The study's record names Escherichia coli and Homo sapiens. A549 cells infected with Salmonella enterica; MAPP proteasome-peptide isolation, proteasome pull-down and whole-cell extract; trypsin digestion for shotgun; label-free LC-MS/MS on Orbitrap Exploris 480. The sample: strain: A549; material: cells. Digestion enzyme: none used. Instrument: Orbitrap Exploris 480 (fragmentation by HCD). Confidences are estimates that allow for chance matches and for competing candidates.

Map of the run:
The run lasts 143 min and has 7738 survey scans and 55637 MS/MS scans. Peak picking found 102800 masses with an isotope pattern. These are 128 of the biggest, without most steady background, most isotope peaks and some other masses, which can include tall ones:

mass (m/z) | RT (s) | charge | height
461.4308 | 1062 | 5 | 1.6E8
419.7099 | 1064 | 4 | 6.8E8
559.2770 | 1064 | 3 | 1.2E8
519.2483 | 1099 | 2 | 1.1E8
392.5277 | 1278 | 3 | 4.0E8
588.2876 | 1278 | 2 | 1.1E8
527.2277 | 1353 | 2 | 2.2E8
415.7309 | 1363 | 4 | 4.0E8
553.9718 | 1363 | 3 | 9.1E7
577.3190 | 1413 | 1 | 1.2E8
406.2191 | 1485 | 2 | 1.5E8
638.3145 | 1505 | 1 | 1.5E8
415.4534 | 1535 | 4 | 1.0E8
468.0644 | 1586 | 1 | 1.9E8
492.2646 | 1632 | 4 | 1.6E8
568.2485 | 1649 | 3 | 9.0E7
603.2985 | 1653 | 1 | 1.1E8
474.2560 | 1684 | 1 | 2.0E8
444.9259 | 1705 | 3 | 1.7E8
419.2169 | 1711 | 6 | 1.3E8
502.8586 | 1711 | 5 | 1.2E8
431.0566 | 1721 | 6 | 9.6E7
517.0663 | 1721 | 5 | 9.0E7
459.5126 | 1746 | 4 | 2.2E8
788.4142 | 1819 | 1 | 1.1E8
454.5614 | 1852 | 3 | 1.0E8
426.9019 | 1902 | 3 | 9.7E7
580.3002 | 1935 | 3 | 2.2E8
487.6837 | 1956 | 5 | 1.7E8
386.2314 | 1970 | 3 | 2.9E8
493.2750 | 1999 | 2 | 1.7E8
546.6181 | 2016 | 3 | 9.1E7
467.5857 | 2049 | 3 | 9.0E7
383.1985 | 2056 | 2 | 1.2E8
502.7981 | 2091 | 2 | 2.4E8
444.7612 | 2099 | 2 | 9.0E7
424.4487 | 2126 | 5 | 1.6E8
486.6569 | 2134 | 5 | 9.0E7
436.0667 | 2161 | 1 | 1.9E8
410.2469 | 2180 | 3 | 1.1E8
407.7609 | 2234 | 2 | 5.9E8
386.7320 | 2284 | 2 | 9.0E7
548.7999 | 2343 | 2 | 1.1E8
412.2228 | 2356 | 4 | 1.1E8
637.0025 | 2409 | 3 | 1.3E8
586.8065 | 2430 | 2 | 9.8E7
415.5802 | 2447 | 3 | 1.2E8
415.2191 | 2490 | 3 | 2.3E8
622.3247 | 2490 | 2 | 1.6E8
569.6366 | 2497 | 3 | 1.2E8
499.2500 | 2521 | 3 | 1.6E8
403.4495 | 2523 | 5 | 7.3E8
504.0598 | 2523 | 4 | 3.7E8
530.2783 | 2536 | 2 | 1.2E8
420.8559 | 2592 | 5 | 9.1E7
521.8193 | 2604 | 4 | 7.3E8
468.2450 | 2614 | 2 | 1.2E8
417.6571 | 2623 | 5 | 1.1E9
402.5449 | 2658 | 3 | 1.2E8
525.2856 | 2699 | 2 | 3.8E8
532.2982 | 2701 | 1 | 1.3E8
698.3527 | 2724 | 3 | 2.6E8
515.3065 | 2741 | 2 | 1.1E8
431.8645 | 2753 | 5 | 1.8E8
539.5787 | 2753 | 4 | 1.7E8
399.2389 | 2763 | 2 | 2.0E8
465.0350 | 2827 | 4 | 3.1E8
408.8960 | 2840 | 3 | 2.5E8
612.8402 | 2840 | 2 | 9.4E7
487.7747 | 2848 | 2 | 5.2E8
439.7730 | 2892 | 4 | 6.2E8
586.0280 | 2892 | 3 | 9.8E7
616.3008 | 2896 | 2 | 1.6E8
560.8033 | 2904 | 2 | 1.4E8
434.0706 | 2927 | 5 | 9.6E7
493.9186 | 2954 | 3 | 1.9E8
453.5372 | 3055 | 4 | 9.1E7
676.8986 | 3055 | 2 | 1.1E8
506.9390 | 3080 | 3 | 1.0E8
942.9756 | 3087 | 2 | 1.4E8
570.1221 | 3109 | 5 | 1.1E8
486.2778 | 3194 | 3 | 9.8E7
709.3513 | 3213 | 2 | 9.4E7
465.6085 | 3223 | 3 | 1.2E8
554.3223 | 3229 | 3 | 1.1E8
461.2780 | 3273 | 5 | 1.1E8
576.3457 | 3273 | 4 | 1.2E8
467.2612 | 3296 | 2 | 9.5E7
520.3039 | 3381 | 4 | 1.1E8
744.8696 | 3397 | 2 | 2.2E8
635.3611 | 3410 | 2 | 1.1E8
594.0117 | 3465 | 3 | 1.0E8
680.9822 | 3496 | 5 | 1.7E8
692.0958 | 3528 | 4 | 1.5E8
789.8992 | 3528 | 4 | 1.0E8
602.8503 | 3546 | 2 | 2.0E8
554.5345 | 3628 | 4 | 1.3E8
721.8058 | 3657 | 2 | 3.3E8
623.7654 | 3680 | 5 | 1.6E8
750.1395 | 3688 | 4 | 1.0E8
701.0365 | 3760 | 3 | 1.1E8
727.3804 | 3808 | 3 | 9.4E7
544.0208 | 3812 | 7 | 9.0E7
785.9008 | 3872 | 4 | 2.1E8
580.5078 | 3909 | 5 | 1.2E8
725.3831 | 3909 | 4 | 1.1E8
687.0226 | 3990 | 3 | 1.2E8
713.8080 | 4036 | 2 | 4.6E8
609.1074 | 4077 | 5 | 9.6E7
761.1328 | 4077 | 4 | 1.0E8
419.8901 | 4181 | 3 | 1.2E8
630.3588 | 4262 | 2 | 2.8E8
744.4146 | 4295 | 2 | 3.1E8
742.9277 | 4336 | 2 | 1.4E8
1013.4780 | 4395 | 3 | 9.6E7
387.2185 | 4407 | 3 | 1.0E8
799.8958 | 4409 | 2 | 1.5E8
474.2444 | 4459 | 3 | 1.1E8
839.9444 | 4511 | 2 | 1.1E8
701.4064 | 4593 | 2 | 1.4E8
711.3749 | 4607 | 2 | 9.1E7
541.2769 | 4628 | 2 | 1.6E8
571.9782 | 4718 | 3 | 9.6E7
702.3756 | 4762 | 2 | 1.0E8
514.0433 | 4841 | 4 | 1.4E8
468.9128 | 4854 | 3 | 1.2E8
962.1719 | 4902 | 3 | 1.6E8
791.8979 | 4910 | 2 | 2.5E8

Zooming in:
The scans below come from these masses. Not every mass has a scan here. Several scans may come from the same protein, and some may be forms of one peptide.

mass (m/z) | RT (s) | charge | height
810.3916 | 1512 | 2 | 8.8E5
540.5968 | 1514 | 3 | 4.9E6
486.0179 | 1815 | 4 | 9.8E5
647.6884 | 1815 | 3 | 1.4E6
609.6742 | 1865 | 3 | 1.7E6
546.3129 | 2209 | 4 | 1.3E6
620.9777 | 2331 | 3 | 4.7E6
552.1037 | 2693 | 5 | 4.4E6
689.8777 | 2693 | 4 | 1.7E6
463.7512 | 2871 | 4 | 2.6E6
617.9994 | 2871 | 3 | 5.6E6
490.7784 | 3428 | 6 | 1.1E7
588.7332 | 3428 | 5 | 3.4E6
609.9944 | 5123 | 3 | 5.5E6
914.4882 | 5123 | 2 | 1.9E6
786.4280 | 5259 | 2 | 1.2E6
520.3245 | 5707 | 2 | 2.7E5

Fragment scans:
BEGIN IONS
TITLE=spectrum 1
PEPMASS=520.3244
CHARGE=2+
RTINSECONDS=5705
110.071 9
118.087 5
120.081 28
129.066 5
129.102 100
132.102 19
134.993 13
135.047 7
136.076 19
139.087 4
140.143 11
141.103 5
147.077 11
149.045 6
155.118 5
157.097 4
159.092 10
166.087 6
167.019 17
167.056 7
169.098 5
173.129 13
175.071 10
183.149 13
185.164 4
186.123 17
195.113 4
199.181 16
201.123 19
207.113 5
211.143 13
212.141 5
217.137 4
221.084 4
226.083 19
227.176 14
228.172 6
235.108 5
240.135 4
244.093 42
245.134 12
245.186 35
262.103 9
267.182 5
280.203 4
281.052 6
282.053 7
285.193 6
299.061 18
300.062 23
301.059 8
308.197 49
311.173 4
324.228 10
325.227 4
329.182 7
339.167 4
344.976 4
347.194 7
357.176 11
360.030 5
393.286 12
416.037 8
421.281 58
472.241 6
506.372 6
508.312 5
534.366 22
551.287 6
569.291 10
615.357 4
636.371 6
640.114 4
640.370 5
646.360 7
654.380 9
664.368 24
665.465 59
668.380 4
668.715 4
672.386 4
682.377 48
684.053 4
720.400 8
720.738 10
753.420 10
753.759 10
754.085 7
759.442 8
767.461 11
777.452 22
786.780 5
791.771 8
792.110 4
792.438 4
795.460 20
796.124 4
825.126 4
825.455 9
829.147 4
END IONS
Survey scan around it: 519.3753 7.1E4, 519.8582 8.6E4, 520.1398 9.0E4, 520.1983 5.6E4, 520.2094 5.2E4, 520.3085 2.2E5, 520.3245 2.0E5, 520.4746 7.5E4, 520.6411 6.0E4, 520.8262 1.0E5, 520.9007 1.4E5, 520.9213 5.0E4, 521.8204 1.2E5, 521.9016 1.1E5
Matched peaks: {"y1": 132.102, "y2": 245.186, "y6": 665.465, "b2": 175.071, "b3": 262.103, "b5": 472.241, "b6": 569.291, "b7": 682.377, "b8": 795.460, "y2-H2O": 227.176, "b3-H2O": 244.093, "b4-H2O": 357.176, "b6-H2O": 551.287, "b7-H2O": 664.368, "b8-H2O": 777.452, "a2": 147.077, "a7": 654.380, "a8": 767.461, "int IPP": 308.197, "int PII": 324.228, "int IPPI": 421.281, "int PPIIL": 534.366}
Putative peptide: SSSIPPIILL (confident)
Source protein: Ubiquitin carboxyl-terminal hydrolase 14 (USP14, P54578)

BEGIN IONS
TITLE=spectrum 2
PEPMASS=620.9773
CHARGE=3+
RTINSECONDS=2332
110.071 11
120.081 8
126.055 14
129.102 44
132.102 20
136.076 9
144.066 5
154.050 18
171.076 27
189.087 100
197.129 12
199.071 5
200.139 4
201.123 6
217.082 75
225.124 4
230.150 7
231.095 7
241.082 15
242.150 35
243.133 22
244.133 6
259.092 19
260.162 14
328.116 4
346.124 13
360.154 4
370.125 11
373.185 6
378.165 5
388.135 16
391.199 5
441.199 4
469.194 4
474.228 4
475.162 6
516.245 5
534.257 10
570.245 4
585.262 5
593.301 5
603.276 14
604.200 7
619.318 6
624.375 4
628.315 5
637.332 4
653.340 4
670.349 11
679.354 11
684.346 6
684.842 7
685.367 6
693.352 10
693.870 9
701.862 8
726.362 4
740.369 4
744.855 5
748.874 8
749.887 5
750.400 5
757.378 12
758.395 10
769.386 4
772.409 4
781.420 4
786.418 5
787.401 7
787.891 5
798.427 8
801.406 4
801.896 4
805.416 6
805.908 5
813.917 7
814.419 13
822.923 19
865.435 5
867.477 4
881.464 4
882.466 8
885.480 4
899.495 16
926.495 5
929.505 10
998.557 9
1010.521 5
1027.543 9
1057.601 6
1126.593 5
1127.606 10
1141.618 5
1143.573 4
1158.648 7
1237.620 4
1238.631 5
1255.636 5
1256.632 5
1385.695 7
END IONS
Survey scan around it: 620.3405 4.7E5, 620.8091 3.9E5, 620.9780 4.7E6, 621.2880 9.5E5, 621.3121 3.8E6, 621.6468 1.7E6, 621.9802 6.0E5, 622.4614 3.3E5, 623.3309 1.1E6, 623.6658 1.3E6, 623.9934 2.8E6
Matched peaks: {"y1": 132.102, "y2": 260.162, "y8": 929.505, "y9": 1057.601, "y10": 1158.648, "y13 2+": 758.395, "y14 2+": 822.923, "b2": 217.082, "b3": 346.124, "b4": 475.162, "b5": 604.200, "b13 2+": 744.855, "y2-H2O": 242.150, "y2-NH3": 243.133, "y10-NH3": 1141.618, "y12-NH3 2+": 685.367, "y13-NH3 2+": 749.887, "y14-H2O 2+": 813.917, "y14-NH3 2+": 814.419, "b2-H2O": 199.071, "b3-H2O": 328.116, "a2": 189.087, "int EEE-H2O": 370.125, "int EEE": 388.135}
Putative peptide: SEEEEVTKGKENQLQL (confident)
Source protein: Ubiquitin carboxyl-terminal hydrolase 14 (USP14, P54578)

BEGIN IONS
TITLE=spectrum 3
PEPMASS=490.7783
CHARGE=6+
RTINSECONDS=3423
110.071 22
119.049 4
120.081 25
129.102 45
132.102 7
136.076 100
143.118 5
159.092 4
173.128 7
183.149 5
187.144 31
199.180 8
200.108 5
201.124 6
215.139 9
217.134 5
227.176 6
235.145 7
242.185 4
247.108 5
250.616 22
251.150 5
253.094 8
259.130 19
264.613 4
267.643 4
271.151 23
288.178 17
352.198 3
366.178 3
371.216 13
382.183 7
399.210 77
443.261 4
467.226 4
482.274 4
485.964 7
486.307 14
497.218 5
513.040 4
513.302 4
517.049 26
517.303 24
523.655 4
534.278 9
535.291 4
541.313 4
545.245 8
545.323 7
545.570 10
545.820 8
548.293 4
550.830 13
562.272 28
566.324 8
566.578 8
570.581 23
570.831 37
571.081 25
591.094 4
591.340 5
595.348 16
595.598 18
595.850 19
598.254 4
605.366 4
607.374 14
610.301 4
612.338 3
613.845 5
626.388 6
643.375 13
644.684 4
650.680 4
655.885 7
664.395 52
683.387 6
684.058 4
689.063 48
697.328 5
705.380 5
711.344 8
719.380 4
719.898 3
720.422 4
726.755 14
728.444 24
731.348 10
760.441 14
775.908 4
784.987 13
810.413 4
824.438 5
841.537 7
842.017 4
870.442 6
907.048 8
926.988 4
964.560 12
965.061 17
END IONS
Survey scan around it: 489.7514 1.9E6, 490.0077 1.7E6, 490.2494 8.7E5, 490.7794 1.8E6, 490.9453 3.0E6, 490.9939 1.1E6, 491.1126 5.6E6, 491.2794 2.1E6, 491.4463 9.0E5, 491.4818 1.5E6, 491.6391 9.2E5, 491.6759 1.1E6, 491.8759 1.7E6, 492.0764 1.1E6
Matched peaks: {"y8 2+": 486.307, "y9 2+": 550.830, "y10 2+": 607.374, "y11 2+": 664.395, "y11 3+": 443.261, "y12 2+": 728.444, "y12 3+": 485.964, "y13 2+": 784.987, "y13 3+": 523.655, "y14 2+": 841.537, "y15 2+": 907.048, "y16 2+": 964.560, "y16 3+": 643.375, "y17 3+": 689.063, "y18 3+": 726.755, "y19 3+": 760.441, "b2": 271.151, "b3": 399.210, "b3 2+": 200.108, "b4": 562.272, "y11-NH3 2+": 655.885, "b3-NH3": 382.183, "b4-NH3": 545.245, "a3": 371.216, "a4": 534.278, "int VT-CO": 173.128, "int TL-CO": 187.144, "int IL-CO": 199.180, "int VT": 201.124, "int TL": 215.139, "int IL": 227.176, "int LK": 242.185, "int LH": 251.150, "int HD": 253.094, "int TLH": 352.198, "int LHD": 366.178, "int TLHD": 467.226, "int LHDM": 497.218, "imm(H)": 110.071, "imm(Y)": 136.076, "y16 2+ isotope": 965.061}
Putative peptide: RNQYVTLHDMILKNIEKIKRPRSS (confident)
Source protein: Proteasome activator complex subunit 3 (PSME3, P61289)

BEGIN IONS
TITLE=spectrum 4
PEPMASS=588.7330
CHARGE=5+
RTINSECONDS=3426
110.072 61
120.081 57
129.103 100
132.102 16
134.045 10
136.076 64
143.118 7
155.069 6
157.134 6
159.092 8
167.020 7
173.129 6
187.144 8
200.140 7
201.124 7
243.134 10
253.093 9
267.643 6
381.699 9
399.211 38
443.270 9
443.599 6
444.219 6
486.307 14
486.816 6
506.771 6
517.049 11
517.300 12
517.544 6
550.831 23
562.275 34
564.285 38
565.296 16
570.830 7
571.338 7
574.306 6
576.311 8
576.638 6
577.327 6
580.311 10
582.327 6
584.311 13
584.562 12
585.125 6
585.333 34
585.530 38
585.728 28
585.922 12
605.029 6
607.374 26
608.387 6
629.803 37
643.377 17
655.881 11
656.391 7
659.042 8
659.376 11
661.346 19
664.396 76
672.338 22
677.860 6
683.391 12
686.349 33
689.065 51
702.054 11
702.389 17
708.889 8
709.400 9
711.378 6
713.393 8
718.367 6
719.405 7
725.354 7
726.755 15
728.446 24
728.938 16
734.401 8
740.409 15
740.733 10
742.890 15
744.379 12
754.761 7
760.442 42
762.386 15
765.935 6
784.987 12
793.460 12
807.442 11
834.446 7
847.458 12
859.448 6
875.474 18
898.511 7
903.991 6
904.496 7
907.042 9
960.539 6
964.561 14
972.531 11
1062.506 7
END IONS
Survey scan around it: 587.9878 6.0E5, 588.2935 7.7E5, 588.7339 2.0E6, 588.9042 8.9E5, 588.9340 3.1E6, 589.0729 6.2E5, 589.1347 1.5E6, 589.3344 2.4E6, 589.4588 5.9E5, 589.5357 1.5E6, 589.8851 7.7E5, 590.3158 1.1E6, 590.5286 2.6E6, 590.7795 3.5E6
The same neutral mass as scan 3, in a different charge state and at about the same time. Recurring here: scan 3's y12 2+, y13 2+, y15 2+, y16 2+, y16 3+, y17 3+, y18 3+ and y19 3+.
Matched peaks: {"y8 2+": 486.307, "y9 2+": 550.831, "y10 2+": 607.374, "y11 2+": 664.396, "y11 3+": 443.270, "y12 2+": 728.446, "y13 2+": 784.987, "y15 2+": 907.042, "y15 3+": 605.029, "y16 2+": 964.561, "y16 3+": 643.377, "y17 3+": 689.065, "y18 3+": 726.755, "y19 3+": 760.442, "y20 3+": 793.460, "b3": 399.211, "b4": 562.275, "b5": 661.346, "b6": 762.386, "b6 2+": 381.699, "b7": 875.474, "b8 2+": 506.771, "b9 2+": 564.285, "b10 2+": 629.803, "b11 2+": 686.349, "b12 2+": 742.890, "b14 3+": 576.311, "y11-NH3 2+": 655.881, "b6-H2O": 744.379, "a6": 734.401, "p-H2O 5+": 585.125, "p-NH3 5+": 585.333, "int VT-CO": 173.129, "int VT": 201.124, "int IE": 243.134, "int HD": 253.093, "imm(H)": 110.072, "imm(Y)": 136.076, "p-NH3 5+ isotope": 585.530, "p-NH3 5+ 2nd isotope": 585.728}
Putative peptide: RNQYVTLHDMILKNIEKIKRPRSS (confident)
Source protein: Proteasome activator complex subunit 3 (PSME3, P61289)

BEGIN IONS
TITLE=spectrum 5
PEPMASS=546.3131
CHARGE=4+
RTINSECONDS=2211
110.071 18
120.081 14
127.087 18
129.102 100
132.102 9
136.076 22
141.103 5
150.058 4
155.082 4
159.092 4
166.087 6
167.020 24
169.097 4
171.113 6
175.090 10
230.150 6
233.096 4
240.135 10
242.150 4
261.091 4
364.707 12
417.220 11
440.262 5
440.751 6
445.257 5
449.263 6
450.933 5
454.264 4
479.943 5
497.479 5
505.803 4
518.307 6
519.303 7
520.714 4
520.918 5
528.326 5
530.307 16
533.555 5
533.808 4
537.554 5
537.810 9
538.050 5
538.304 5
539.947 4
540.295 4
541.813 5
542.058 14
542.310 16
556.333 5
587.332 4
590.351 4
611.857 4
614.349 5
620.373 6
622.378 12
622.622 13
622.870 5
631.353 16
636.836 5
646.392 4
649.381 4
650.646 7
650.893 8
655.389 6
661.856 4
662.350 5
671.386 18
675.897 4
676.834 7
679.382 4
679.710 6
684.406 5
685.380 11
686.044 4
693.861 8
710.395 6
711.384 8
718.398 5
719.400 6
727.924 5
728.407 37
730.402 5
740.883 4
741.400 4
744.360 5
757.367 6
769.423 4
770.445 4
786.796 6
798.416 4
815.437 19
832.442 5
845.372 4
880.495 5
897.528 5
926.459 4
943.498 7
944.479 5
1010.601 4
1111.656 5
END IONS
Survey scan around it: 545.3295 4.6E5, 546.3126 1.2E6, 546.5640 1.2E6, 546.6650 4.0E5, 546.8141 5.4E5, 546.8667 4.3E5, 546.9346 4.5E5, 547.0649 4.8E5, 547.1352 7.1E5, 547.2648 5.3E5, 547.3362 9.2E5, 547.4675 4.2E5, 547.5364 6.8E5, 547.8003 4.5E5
Matched peaks: {"y3": 417.220, "y4": 530.307, "y5": 631.353, "y6": 728.407, "y6 2+": 364.707, "y7": 815.437, "y8": 943.498, "y17 3+": 685.380, "b7": 897.528, "b7 2+": 449.263, "b8": 1010.601, "b8 2+": 505.803, "b9": 1111.656, "b9 2+": 556.333, "b10 2+": 620.373, "b11 2+": 684.406, "b12 2+": 727.924, "y6-H2O": 710.395, "y6-NH3": 711.384, "y7-NH3": 798.416, "y8-NH3": 926.459, "b7-NH3": 880.495, "b7-H2O 2+": 440.262, "b7-NH3 2+": 440.751, "b10-NH3 2+": 611.857, "b11-NH3 2+": 675.897, "b12-NH3 2+": 719.400, "p-H2O 4+": 541.813, "p-NH3 4+": 542.058, "p-NH3 4+ isotope": 542.310}
Putative peptide: KLRLQEEITKQSPTLQRN (confident)
Source protein: Ubiquitin carboxyl-terminal hydrolase 14 (USP14, P54578)

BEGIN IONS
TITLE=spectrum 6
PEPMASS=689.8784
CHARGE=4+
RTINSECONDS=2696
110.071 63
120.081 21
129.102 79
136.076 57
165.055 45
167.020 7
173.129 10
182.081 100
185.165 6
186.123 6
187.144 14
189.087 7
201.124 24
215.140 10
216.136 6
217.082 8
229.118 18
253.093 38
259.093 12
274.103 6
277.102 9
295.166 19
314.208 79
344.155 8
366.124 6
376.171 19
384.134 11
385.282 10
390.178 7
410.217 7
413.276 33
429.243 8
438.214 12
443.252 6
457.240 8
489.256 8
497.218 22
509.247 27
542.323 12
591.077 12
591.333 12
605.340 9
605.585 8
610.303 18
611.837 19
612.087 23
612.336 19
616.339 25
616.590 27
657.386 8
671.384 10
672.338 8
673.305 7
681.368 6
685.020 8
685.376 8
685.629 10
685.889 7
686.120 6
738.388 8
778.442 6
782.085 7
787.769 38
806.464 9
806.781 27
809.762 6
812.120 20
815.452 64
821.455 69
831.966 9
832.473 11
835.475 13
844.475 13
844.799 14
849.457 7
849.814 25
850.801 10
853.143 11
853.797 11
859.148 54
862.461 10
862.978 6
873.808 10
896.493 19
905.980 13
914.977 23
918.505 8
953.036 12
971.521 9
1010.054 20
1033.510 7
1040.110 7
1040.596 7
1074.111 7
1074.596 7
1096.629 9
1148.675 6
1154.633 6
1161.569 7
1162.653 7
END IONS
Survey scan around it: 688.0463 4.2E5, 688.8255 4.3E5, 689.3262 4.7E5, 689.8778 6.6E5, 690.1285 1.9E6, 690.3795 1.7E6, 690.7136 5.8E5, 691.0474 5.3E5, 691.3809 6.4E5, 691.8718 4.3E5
Matched peaks: {"y1": 182.081, "y2": 295.166, "y14 2+": 831.966, "y15 2+": 896.493, "y16 2+": 953.036, "y17 2+": 1010.054, "y18 2+": 1074.111, "y21 3+": 835.475, "y22 3+": 873.808, "b2": 253.093, "b3": 384.134, "b4": 497.218, "b5": 610.303, "b6": 738.388, "b10 2+": 611.837, "b20 3+": 787.769, "b21 3+": 821.455, "b22 3+": 859.148, "b3-H2O": 366.124, "p-H2O 4+": 685.376, "p-NH3 4+": 685.629, "imm(H)": 110.071, "imm(Y)": 136.076, "b10 2+ isotope": 612.336, "y14 2+ isotope": 832.473}
Putative peptide: HDMILKNIEKIKRPRSSNAETLY (confident)
Source protein: Proteasome activator complex subunit 3 (PSME3, P61289)

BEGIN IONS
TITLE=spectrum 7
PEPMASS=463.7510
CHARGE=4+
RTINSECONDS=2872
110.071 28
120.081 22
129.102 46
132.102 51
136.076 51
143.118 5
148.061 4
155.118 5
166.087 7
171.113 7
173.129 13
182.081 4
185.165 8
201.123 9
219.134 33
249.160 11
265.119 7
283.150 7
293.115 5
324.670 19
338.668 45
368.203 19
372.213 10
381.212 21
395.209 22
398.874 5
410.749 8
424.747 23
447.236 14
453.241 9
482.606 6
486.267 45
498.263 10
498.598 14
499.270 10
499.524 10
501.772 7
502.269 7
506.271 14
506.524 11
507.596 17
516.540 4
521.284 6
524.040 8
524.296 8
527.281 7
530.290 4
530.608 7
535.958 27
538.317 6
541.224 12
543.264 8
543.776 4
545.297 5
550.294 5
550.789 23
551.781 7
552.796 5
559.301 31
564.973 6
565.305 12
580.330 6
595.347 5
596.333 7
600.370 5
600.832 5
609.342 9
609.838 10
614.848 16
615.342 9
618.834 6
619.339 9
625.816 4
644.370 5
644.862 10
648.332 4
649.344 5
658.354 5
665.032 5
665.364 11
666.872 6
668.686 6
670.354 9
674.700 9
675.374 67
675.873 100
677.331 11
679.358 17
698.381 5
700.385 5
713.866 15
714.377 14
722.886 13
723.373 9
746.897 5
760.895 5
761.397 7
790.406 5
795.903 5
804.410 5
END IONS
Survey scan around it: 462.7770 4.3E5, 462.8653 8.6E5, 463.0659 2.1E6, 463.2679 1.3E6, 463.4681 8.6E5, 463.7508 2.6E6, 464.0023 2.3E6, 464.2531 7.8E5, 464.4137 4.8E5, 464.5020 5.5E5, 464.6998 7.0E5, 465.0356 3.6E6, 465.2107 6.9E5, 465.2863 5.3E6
Matched peaks: {"y1": 132.102, "y2": 219.134, "b6 2+": 372.213, "b8 2+": 486.267, "b9 2+": 550.789, "b11 2+": 679.358, "b11 3+": 453.241, "b12 2+": 760.895, "b12 3+": 507.596, "y2-H2O": 201.123, "y6-NH3 2+": 368.203, "b11-H2O 2+": 670.354, "imm(Y)": 136.076, "b12 2+ isotope": 761.397}
Putative peptide: RRTVTEIDEKEYISL (confident)
Source protein: Proteasome activator complex subunit 3 (PSME3, P61289)

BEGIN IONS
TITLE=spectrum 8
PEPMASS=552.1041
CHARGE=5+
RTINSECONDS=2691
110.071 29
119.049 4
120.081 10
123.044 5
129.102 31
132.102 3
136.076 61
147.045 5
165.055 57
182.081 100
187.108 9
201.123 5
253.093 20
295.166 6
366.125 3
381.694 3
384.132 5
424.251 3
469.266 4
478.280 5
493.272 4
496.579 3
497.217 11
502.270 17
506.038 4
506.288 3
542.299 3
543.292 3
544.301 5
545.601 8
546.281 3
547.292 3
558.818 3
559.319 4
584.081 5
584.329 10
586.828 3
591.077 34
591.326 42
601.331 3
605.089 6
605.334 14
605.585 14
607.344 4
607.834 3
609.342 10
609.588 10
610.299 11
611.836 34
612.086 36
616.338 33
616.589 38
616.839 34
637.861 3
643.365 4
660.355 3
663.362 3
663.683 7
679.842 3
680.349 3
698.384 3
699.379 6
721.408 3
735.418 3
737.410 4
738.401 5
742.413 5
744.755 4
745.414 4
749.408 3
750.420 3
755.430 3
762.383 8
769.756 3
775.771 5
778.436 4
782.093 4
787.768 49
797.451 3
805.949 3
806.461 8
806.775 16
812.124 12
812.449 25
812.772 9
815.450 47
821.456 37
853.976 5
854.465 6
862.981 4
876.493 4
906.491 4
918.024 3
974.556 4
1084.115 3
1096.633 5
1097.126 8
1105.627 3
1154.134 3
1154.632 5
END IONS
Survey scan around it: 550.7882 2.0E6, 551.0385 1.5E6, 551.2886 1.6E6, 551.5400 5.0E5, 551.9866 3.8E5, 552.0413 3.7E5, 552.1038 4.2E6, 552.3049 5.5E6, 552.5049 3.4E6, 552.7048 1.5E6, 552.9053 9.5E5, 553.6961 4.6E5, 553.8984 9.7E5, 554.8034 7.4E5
The same neutral mass as scan 6, in a different charge state and at about the same time. The peaks in common include scan 6's b4, b5, b6, b10 2+, b20 3+, b21 3+, y1 and y2.
Matched peaks: {"y1": 182.081, "y2": 295.166, "b2": 253.093, "b3": 384.132, "b4": 497.217, "b5": 610.299, "b6": 738.401, "b10 2+": 611.836, "b19 3+": 744.755, "b20 3+": 787.768, "b21 3+": 821.456, "b3-H2O": 366.125, "imm(H)": 110.071, "imm(Y)": 136.076}
Putative peptide: HDMILKNIEKIKRPRSSNAETLY (probable)
Source protein: Proteasome activator complex subunit 3 (PSME3, P61289)

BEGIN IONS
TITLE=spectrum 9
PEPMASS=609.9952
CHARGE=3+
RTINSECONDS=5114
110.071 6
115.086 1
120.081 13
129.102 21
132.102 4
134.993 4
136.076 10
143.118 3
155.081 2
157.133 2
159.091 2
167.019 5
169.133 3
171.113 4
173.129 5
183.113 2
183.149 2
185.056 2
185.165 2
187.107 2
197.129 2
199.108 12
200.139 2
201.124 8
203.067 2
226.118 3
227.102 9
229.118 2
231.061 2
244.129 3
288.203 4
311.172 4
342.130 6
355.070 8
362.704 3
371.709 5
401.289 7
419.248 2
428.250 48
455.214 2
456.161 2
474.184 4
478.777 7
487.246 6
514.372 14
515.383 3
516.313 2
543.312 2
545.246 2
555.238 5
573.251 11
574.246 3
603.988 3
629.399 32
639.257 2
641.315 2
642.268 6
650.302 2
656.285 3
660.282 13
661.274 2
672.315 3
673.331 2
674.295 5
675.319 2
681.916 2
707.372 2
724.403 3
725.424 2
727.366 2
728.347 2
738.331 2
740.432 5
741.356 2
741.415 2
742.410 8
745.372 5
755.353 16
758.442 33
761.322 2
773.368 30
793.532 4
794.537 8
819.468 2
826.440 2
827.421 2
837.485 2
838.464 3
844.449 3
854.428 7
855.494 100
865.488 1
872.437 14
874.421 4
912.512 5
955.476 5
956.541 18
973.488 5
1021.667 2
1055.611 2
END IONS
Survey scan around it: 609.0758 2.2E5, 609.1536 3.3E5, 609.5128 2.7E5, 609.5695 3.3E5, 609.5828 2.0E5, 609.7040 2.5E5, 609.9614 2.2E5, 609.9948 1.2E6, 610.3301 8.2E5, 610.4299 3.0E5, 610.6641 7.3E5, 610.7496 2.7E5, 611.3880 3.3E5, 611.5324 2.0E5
Matched peaks: {"y1": 132.102, "y2": 288.203, "y3": 401.289, "y4": 514.372, "y5": 629.399, "y6": 758.442, "y7": 855.494, "y7 2+": 428.250, "y8": 956.541, "y8 2+": 478.777, "y9": 1055.611, "b2": 231.061, "b4": 474.184, "b5": 573.251, "b6": 660.282, "b7": 773.368, "b8": 872.437, "b9": 973.488, "b9 2+": 487.246, "y6-H2O": 740.432, "y6-NH3": 741.415, "y7-H2O": 837.485, "y7-NH3": 838.464, "y7-H2O 2+": 419.248, "b5-H2O": 555.238, "b6-H2O": 642.268, "b7-H2O": 755.353, "b8-H2O": 854.428, "b9-H2O": 955.476, "a2": 203.067, "a7": 745.372, "p-H2O 3+": 603.988, "int TP-CO": 171.113, "int SI-CO": 173.129, "int SI-H2O": 183.113, "int VS": 187.107, "int TP": 199.108, "int SI": 201.124, "int PE": 227.102, "int DI": 229.118, "int DK": 244.129, "int PED": 342.130, "int PEDI": 455.214, "int PEDILR": 724.403}
Putative peptide: DDDKVSIVTPEDILRL (confident)
Source protein: Ubiquitin carboxyl-terminal hydrolase 14 (USP14, P54578)

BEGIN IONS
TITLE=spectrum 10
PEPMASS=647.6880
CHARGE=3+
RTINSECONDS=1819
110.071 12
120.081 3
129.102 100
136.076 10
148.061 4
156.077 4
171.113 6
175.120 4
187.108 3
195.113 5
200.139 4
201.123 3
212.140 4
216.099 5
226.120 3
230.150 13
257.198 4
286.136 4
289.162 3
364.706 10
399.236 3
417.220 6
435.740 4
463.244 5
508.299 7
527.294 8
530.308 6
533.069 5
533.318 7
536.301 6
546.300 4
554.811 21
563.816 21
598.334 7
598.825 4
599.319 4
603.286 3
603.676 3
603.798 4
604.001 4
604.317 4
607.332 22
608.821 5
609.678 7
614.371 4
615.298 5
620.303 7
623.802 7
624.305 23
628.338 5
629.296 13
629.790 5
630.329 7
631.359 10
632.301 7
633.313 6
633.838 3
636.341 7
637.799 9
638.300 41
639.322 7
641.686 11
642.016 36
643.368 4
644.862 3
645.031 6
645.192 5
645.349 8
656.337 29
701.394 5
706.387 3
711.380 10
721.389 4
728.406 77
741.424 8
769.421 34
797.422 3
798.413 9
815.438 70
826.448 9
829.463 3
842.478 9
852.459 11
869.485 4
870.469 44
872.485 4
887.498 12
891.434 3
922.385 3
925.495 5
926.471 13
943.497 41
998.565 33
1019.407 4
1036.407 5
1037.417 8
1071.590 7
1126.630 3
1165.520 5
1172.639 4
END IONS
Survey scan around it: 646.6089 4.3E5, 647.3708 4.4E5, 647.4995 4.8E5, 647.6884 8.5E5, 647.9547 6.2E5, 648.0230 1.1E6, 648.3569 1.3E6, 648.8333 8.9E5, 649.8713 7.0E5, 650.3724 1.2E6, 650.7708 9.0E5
Relative to scan 5, the neutral mass is about 241.18 Da lighter. Shared peaks include scan 5's y3, y4, y5, y6, y6 2+, y7 and y8. Shifted by that mass, divided by the ion's charge: scan 5's b7 to 656.337 (b5 here), b8 to 769.421 (b6 here), b9 to 870.469 (b7 here), b9 2+ to 435.740 (b7 2+ here), b11 2+ to 563.816 (b9 2+ here).
Matched peaks: {"y2": 289.162, "y3": 417.220, "y4": 530.308, "y5": 631.359, "y6": 728.406, "y6 2+": 364.706, "y7": 815.438, "y8": 943.497, "y9": 1071.590, "y9 2+": 536.301, "y10": 1172.639, "y11 2+": 643.368, "b4": 527.294, "b5": 656.337, "b6": 769.421, "b7": 870.469, "b7 2+": 435.740, "b8": 998.565, "b9": 1126.630, "b9 2+": 563.816, "b10 2+": 607.332, "b12 2+": 706.387, "y6-NH3": 711.380, "y7-H2O": 797.422, "y7-NH3": 798.413, "y8-H2O": 925.495, "y8-NH3": 926.471, "y8-H2O 2+": 463.244, "b7-H2O": 852.459, "b9-H2O 2+": 554.811, "a5": 628.338, "a6": 741.424, "a7": 842.478, "p-H2O 3+": 641.686, "p-NH3 3+": 642.016, "int TK-H2O": 212.140, "int QS": 216.099, "int TK": 230.150}
Putative peptide: RLQEEITKQSPTLQRN (confident)
Source protein: Ubiquitin carboxyl-terminal hydrolase 14 (USP14, P54578)

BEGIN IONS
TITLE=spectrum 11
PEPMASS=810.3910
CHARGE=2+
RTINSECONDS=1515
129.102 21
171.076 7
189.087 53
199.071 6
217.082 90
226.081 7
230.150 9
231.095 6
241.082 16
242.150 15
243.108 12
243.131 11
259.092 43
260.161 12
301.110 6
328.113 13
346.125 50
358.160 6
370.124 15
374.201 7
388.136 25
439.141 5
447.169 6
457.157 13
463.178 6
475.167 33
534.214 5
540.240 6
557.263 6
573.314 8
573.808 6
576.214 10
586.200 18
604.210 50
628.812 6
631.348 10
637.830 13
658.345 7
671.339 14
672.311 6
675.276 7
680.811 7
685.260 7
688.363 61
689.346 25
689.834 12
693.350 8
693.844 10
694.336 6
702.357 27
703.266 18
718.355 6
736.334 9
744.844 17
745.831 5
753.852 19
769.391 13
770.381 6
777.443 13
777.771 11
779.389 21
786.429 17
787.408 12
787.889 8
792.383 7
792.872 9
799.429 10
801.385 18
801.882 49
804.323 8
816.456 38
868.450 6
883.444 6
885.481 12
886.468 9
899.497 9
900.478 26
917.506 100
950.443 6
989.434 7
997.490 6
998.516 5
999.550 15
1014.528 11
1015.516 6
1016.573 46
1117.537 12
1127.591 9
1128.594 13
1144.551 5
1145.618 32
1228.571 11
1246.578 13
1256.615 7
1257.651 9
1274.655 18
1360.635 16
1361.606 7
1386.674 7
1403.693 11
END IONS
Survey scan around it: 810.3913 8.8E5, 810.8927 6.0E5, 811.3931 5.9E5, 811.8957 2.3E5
Compared with scan 2, this peptide measures about 241.14 Da lighter. Recurring here: that scan's b2, b3, b4, b5, b13 2+ and y2. Moved by the same mass, divided by the ion's charge: that scan's y8 to 688.363 (y6 here), y9 to 816.456 (y7 here), y10 to 917.506 (y8 here), y13 2+ to 637.830 (y11 2+ here), y14 2+ to 702.357 (y12 2+ here).
Matched peaks: {"y2": 260.161, "y3": 374.201, "y5": 631.348, "y6": 688.363, "y7": 816.456, "y8": 917.506, "y9": 1016.573, "y10": 1145.618, "y10 2+": 573.314, "y11": 1274.655, "y11 2+": 637.830, "y12": 1403.693, "y12 2+": 702.357, "b2": 217.082, "b3": 346.125, "b4": 475.167, "b5": 604.210, "b6": 703.266, "b7": 804.323, "b9": 989.434, "b10": 1117.537, "b11": 1246.578, "b12": 1360.635, "b12 2+": 680.811, "b13 2+": 744.844, "y2-H2O": 242.150, "y2-NH3": 243.131, "y6-NH3": 671.339, "y7-NH3": 799.429, "y8-H2O": 899.497, "y8-NH3": 900.478, "y9-NH3": 999.550, "y10-H2O": 1127.591, "y10-NH3": 1128.594, "y11-NH3": 1257.651, "y12-NH3": 1386.674, "y12-H2O 2+": 693.350, "y12-NH3 2+": 693.844, "b2-H2O": 199.071, "b3-H2O": 328.113, "b4-H2O": 457.157, "b5-H2O": 586.200, "b6-H2O": 685.260, "b11-H2O": 1228.571, "b12-NH3 2+": 672.311, "b13-NH3 2+": 736.334, "a2": 189.087, "a4": 447.169, "a5": 576.214, "p-H2O 2+": 801.385, "p-NH3 2+": 801.882, "int TK": 230.150, "int EE-CO": 231.095, "int EE-H2O": 241.082, "int NQ": 243.108, "int EE": 259.092, "int EEV": 358.160, "int EEE-H2O": 370.124, "int EEE": 388.136}
Putative peptide: SEEEEVTKGKENQL (confident)
Source protein: Ubiquitin carboxyl-terminal hydrolase 14 (USP14, P54578)

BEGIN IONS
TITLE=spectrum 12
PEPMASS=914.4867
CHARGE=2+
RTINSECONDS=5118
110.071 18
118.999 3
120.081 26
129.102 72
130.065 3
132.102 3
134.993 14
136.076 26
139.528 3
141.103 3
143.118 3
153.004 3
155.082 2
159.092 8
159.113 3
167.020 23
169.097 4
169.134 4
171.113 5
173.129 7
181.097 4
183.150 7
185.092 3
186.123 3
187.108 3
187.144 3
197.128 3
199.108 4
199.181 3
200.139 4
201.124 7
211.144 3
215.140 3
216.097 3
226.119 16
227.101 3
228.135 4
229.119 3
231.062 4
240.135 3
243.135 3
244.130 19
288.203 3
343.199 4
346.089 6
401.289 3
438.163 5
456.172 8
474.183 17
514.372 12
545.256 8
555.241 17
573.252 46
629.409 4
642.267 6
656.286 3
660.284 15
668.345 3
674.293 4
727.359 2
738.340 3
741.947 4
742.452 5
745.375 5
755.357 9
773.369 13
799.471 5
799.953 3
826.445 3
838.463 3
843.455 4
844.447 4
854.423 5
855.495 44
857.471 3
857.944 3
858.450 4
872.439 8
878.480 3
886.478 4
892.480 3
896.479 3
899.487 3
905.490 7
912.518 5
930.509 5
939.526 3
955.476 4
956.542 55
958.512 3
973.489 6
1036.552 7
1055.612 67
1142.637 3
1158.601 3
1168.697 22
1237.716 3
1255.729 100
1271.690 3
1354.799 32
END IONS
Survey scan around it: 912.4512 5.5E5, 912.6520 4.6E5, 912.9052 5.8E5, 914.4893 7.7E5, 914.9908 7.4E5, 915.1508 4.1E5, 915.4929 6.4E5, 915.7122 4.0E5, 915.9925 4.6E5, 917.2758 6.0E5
Same neutral mass as scan 9, at another charge and at about the same time. Shared peaks include that scan's b9, y1, y2, y3, y4, y7, y8 and y9.
Matched peaks: {"y1": 132.102, "y2": 288.203, "y3": 401.289, "y4": 514.372, "y7": 855.495, "y8": 956.542, "y9": 1055.612, "y10": 1168.697, "y11": 1255.729, "y12": 1354.799, "y13 2+": 741.947, "y14 2+": 799.471, "b2": 231.062, "b3": 346.089, "b4": 474.183, "b5": 573.252, "b6": 660.284, "b7": 773.369, "b8": 872.439, "b9": 973.489, "y7-NH3": 838.463, "y8-NH3": 939.526, "y11-H2O": 1237.716, "b4-H2O": 456.172, "b5-H2O": 555.241, "b6-H2O": 642.267, "b7-H2O": 755.357, "b8-H2O": 854.423, "b9-H2O": 955.476, "a5": 545.256, "a7": 745.375, "a8": 844.447, "p-H2O 2+": 905.490, "int VS-CO": 159.113, "int VS-H2O": 169.097, "int TP-CO": 171.113, "int SI-CO": 173.129, "int TP-H2O": 181.097, "int VS": 187.108, "int TP": 199.108, "int SI": 201.124, "int PE": 227.101, "int DI": 229.119, "int DK": 244.130, "int DKV": 343.199, "y13 2+ isotope": 742.452}
Putative peptide: DDDKVSIVTPEDILRL (confident)
Source protein: Ubiquitin carboxyl-terminal hydrolase 14 (USP14, P54578)

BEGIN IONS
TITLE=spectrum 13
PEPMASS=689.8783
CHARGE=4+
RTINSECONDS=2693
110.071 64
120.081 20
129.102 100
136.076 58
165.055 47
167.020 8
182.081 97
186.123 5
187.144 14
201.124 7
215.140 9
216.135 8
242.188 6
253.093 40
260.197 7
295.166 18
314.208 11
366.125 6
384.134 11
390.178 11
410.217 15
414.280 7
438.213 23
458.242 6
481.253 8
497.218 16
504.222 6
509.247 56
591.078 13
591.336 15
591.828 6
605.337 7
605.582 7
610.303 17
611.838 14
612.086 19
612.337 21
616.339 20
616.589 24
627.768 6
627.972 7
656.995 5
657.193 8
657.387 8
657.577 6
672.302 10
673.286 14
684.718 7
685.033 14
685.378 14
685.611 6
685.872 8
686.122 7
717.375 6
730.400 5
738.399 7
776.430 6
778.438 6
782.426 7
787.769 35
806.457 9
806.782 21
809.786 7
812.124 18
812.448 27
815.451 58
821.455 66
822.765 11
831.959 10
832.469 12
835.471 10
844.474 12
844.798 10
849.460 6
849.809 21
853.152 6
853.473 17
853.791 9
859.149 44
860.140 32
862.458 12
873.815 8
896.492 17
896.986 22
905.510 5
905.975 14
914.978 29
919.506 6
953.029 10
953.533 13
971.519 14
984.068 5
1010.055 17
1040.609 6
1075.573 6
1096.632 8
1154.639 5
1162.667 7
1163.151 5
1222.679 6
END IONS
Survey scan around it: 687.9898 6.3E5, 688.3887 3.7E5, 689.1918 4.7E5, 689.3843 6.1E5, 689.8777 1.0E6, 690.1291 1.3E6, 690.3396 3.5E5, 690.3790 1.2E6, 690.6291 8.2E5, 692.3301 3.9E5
Same neutral mass as scan 8, at another charge and at about the same time. Recurring here: that scan's b4, b5, b6, b10 2+, b20 3+, b21 3+, y1 and y2.
Matched peaks: {"y1": 182.081, "y2": 295.166, "y15 2+": 896.492, "y16 2+": 953.029, "y17 2+": 1010.055, "y21 3+": 835.471, "y22 3+": 873.815, "b2": 253.093, "b3": 384.134, "b4": 497.218, "b5": 610.303, "b6": 738.399, "b10 2+": 611.838, "b20 3+": 787.769, "b21 3+": 821.455, "b22 3+": 859.149, "b3-H2O": 366.125, "p-H2O 4+": 685.378, "p 3+": 919.506, "imm(H)": 110.071, "imm(Y)": 136.076, "b10 2+ isotope": 612.337, "y16 2+ isotope": 953.533}
Putative peptide: HDMILKNIEKIKRPRSSNAETLY (confident)
Source protein: Proteasome activator complex subunit 3 (PSME3, P61289)

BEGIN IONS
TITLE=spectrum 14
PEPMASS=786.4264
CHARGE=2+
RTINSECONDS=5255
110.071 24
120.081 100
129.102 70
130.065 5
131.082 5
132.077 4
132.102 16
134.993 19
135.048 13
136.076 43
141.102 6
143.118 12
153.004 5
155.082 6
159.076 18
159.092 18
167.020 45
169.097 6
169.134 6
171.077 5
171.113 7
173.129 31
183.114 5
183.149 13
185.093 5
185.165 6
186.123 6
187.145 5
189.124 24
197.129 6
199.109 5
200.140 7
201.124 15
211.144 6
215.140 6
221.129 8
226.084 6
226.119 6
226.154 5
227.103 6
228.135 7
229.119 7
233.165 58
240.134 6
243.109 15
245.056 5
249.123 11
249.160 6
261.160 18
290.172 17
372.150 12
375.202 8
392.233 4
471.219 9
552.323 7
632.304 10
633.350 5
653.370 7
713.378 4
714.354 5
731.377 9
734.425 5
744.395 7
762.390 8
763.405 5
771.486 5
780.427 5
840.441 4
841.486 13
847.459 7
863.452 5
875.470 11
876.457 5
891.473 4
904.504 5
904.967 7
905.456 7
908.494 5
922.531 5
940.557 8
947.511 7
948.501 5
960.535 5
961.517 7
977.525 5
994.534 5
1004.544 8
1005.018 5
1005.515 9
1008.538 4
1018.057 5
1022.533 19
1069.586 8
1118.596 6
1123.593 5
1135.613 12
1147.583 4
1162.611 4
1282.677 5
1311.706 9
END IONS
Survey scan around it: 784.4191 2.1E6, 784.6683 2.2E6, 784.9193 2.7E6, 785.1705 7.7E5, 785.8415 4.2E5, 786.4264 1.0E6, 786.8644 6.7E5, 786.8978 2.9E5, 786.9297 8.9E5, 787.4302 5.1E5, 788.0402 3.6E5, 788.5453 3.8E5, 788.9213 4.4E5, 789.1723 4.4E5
Matched peaks: {"y1": 132.102, "y2": 189.124, "y3": 290.172, "y6": 713.378, "y7": 841.486, "y8": 940.557, "y9": 1069.586, "y11": 1311.706, "b2": 261.160, "b3": 375.202, "b5": 632.304, "b6": 731.377, "b8": 1022.533, "b9": 1135.613, "b10": 1282.677, "y2-H2O": 171.113, "y8-H2O": 922.531, "b6-NH3": 714.354, "b8-NH3": 1005.515, "b9-NH3": 1118.596, "a2": 233.165, "a8": 994.534, "int NQE": 372.150, "int NQEV": 471.219, "int KYLF": 552.323, "imm(F)": 120.081, "imm(Y)": 136.076}
Putative peptide: FINQEVKYLFTGL (confident)
Source protein: Ubiquitin carboxyl-terminal hydrolase 14 (USP14, P54578)

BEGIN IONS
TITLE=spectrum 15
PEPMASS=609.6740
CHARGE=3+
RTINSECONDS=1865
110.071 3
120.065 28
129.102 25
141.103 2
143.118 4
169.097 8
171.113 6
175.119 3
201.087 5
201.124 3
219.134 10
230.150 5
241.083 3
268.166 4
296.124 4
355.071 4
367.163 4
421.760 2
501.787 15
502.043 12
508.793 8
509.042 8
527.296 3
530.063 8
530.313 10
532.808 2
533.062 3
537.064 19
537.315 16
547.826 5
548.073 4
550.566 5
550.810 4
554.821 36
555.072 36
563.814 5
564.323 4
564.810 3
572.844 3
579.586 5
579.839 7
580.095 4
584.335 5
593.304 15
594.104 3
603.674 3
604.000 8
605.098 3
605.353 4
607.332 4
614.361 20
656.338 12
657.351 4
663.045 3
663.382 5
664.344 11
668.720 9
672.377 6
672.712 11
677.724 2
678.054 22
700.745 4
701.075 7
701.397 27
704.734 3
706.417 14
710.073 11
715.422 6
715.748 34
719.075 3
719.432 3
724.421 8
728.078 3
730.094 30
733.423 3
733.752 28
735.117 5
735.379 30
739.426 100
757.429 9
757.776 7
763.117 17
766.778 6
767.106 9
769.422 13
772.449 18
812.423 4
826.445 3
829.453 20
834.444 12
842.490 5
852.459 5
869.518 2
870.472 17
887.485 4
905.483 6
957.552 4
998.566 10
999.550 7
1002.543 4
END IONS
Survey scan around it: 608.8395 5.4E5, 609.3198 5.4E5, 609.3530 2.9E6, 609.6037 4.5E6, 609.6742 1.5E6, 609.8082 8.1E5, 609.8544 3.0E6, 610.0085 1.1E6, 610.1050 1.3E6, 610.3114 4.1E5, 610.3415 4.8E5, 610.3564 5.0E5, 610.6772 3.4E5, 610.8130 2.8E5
Compared with scan 10, the neutral mass is about 114.04 Da lighter. Shared peaks include scan 10's b4, b5, b6, b7, b8, b9 2+ and b10 2+. Moved by the same mass: that scan's y2 to 175.119 (y1 here), y6 to 614.361 (y5 here), y7 to 701.397 (y6 here), y8 to 829.453 (y7 here), y9 to 957.552 (y8 here).
Matched peaks: {"y1": 175.119, "y5": 614.361, "y6": 701.397, "y7": 829.453, "y8": 957.552, "b4": 527.296, "b5": 656.338, "b6": 769.422, "b7": 870.472, "b8": 998.566, "b9 2+": 563.814, "b10 2+": 607.332, "y7-NH3": 812.423, "b7-H2O": 852.459, "p-H2O 3+": 603.674, "p-NH3 3+": 604.000}
Putative peptide: RLQEEITKQSPTLQR (confident)
Source protein: Ubiquitin carboxyl-terminal hydrolase 14 (USP14, P54578)

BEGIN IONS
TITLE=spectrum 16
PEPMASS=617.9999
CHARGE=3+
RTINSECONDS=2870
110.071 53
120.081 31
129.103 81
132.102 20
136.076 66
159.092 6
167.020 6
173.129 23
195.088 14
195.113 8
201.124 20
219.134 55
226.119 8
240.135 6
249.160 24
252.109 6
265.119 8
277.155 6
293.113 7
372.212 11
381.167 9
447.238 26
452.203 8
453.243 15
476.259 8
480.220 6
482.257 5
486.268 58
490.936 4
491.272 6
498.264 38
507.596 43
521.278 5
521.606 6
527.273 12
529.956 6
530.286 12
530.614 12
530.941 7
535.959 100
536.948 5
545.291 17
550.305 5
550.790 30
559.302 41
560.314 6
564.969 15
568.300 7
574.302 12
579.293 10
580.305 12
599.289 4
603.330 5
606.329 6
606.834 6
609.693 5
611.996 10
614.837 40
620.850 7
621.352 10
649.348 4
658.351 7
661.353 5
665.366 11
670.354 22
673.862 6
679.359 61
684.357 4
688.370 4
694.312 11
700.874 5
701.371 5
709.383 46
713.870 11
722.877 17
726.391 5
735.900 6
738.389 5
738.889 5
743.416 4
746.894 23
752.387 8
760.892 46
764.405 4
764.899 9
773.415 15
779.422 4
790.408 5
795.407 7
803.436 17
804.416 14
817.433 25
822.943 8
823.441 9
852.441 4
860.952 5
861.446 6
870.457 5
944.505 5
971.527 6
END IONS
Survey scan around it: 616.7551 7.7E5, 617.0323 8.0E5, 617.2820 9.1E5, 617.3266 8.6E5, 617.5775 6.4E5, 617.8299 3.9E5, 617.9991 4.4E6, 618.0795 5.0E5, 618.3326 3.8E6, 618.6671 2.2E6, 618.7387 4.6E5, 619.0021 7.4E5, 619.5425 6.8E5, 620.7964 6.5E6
Same neutral mass as scan 7, at another charge and at about the same time. Shared peaks include scan 7's b6 2+, b8 2+, b9 2+, b11 2+, b12 2+, y1 and y2.
Matched peaks: {"y1": 132.102, "y2": 219.134, "b6": 743.416, "b6 2+": 372.212, "b8": 971.527, "b8 2+": 486.268, "b9 2+": 550.790, "b10 2+": 614.837, "b11 2+": 679.359, "b12 2+": 760.892, "b13 2+": 817.433, "b14 2+": 860.952, "y2-H2O": 201.124, "b6-NH3": 726.391, "b10-NH3 2+": 606.329, "b11-H2O 2+": 670.354, "b14-NH3 2+": 852.441, "p-H2O 3+": 611.996, "imm(Y)": 136.076, "b10-NH3 2+ isotope": 606.834}
Putative peptide: RRTVTEIDEKEYISL (confident)
Source protein: Proteasome activator complex subunit 3 (PSME3, P61289)

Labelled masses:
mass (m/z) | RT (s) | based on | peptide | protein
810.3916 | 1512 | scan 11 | SEEEEVTKGKENQL | USP14
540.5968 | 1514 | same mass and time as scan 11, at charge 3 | SEEEEVTKGKENQL | USP14
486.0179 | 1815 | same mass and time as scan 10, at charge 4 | RLQEEITKQSPTLQRN | USP14
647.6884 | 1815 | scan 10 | RLQEEITKQSPTLQRN | USP14
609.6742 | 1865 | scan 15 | RLQEEITKQSPTLQR | USP14
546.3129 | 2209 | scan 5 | KLRLQEEITKQSPTLQRN | USP14
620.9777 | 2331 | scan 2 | SEEEEVTKGKENQLQL | USP14
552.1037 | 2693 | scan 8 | HDMILKNIEKIKRPRSSNAETLY | PSME3
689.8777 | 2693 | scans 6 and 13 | HDMILKNIEKIKRPRSSNAETLY | PSME3
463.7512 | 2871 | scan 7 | RRTVTEIDEKEYISL | PSME3
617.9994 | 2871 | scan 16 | RRTVTEIDEKEYISL | PSME3
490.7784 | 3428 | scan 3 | RNQYVTLHDMILKNIEKIKRPRSS | PSME3
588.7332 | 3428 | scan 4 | RNQYVTLHDMILKNIEKIKRPRSS | PSME3
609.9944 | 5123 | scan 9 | DDDKVSIVTPEDILRL | USP14
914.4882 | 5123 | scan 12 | DDDKVSIVTPEDILRL | USP14
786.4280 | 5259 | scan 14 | FINQEVKYLFTGL | USP14
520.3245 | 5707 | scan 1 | SSSIPPIILL | USP14

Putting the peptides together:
- Scans 1, 2, 5, 9, 10, 11, 12, 14 and 15: 8 peptides of Ubiquitin carboxyl-terminal hydrolase 14 (USP14, P54578). These scans cover residues 167-176, 260-275, 278-308 and 451-466 of its 494 residues.
- Scans 3, 4, 6, 7, 8, 13 and 16: 3 peptides of Proteasome activator complex subunit 3 (PSME3, P61289). These scans cover residues 203-217 and 225-254 of its 254 residues.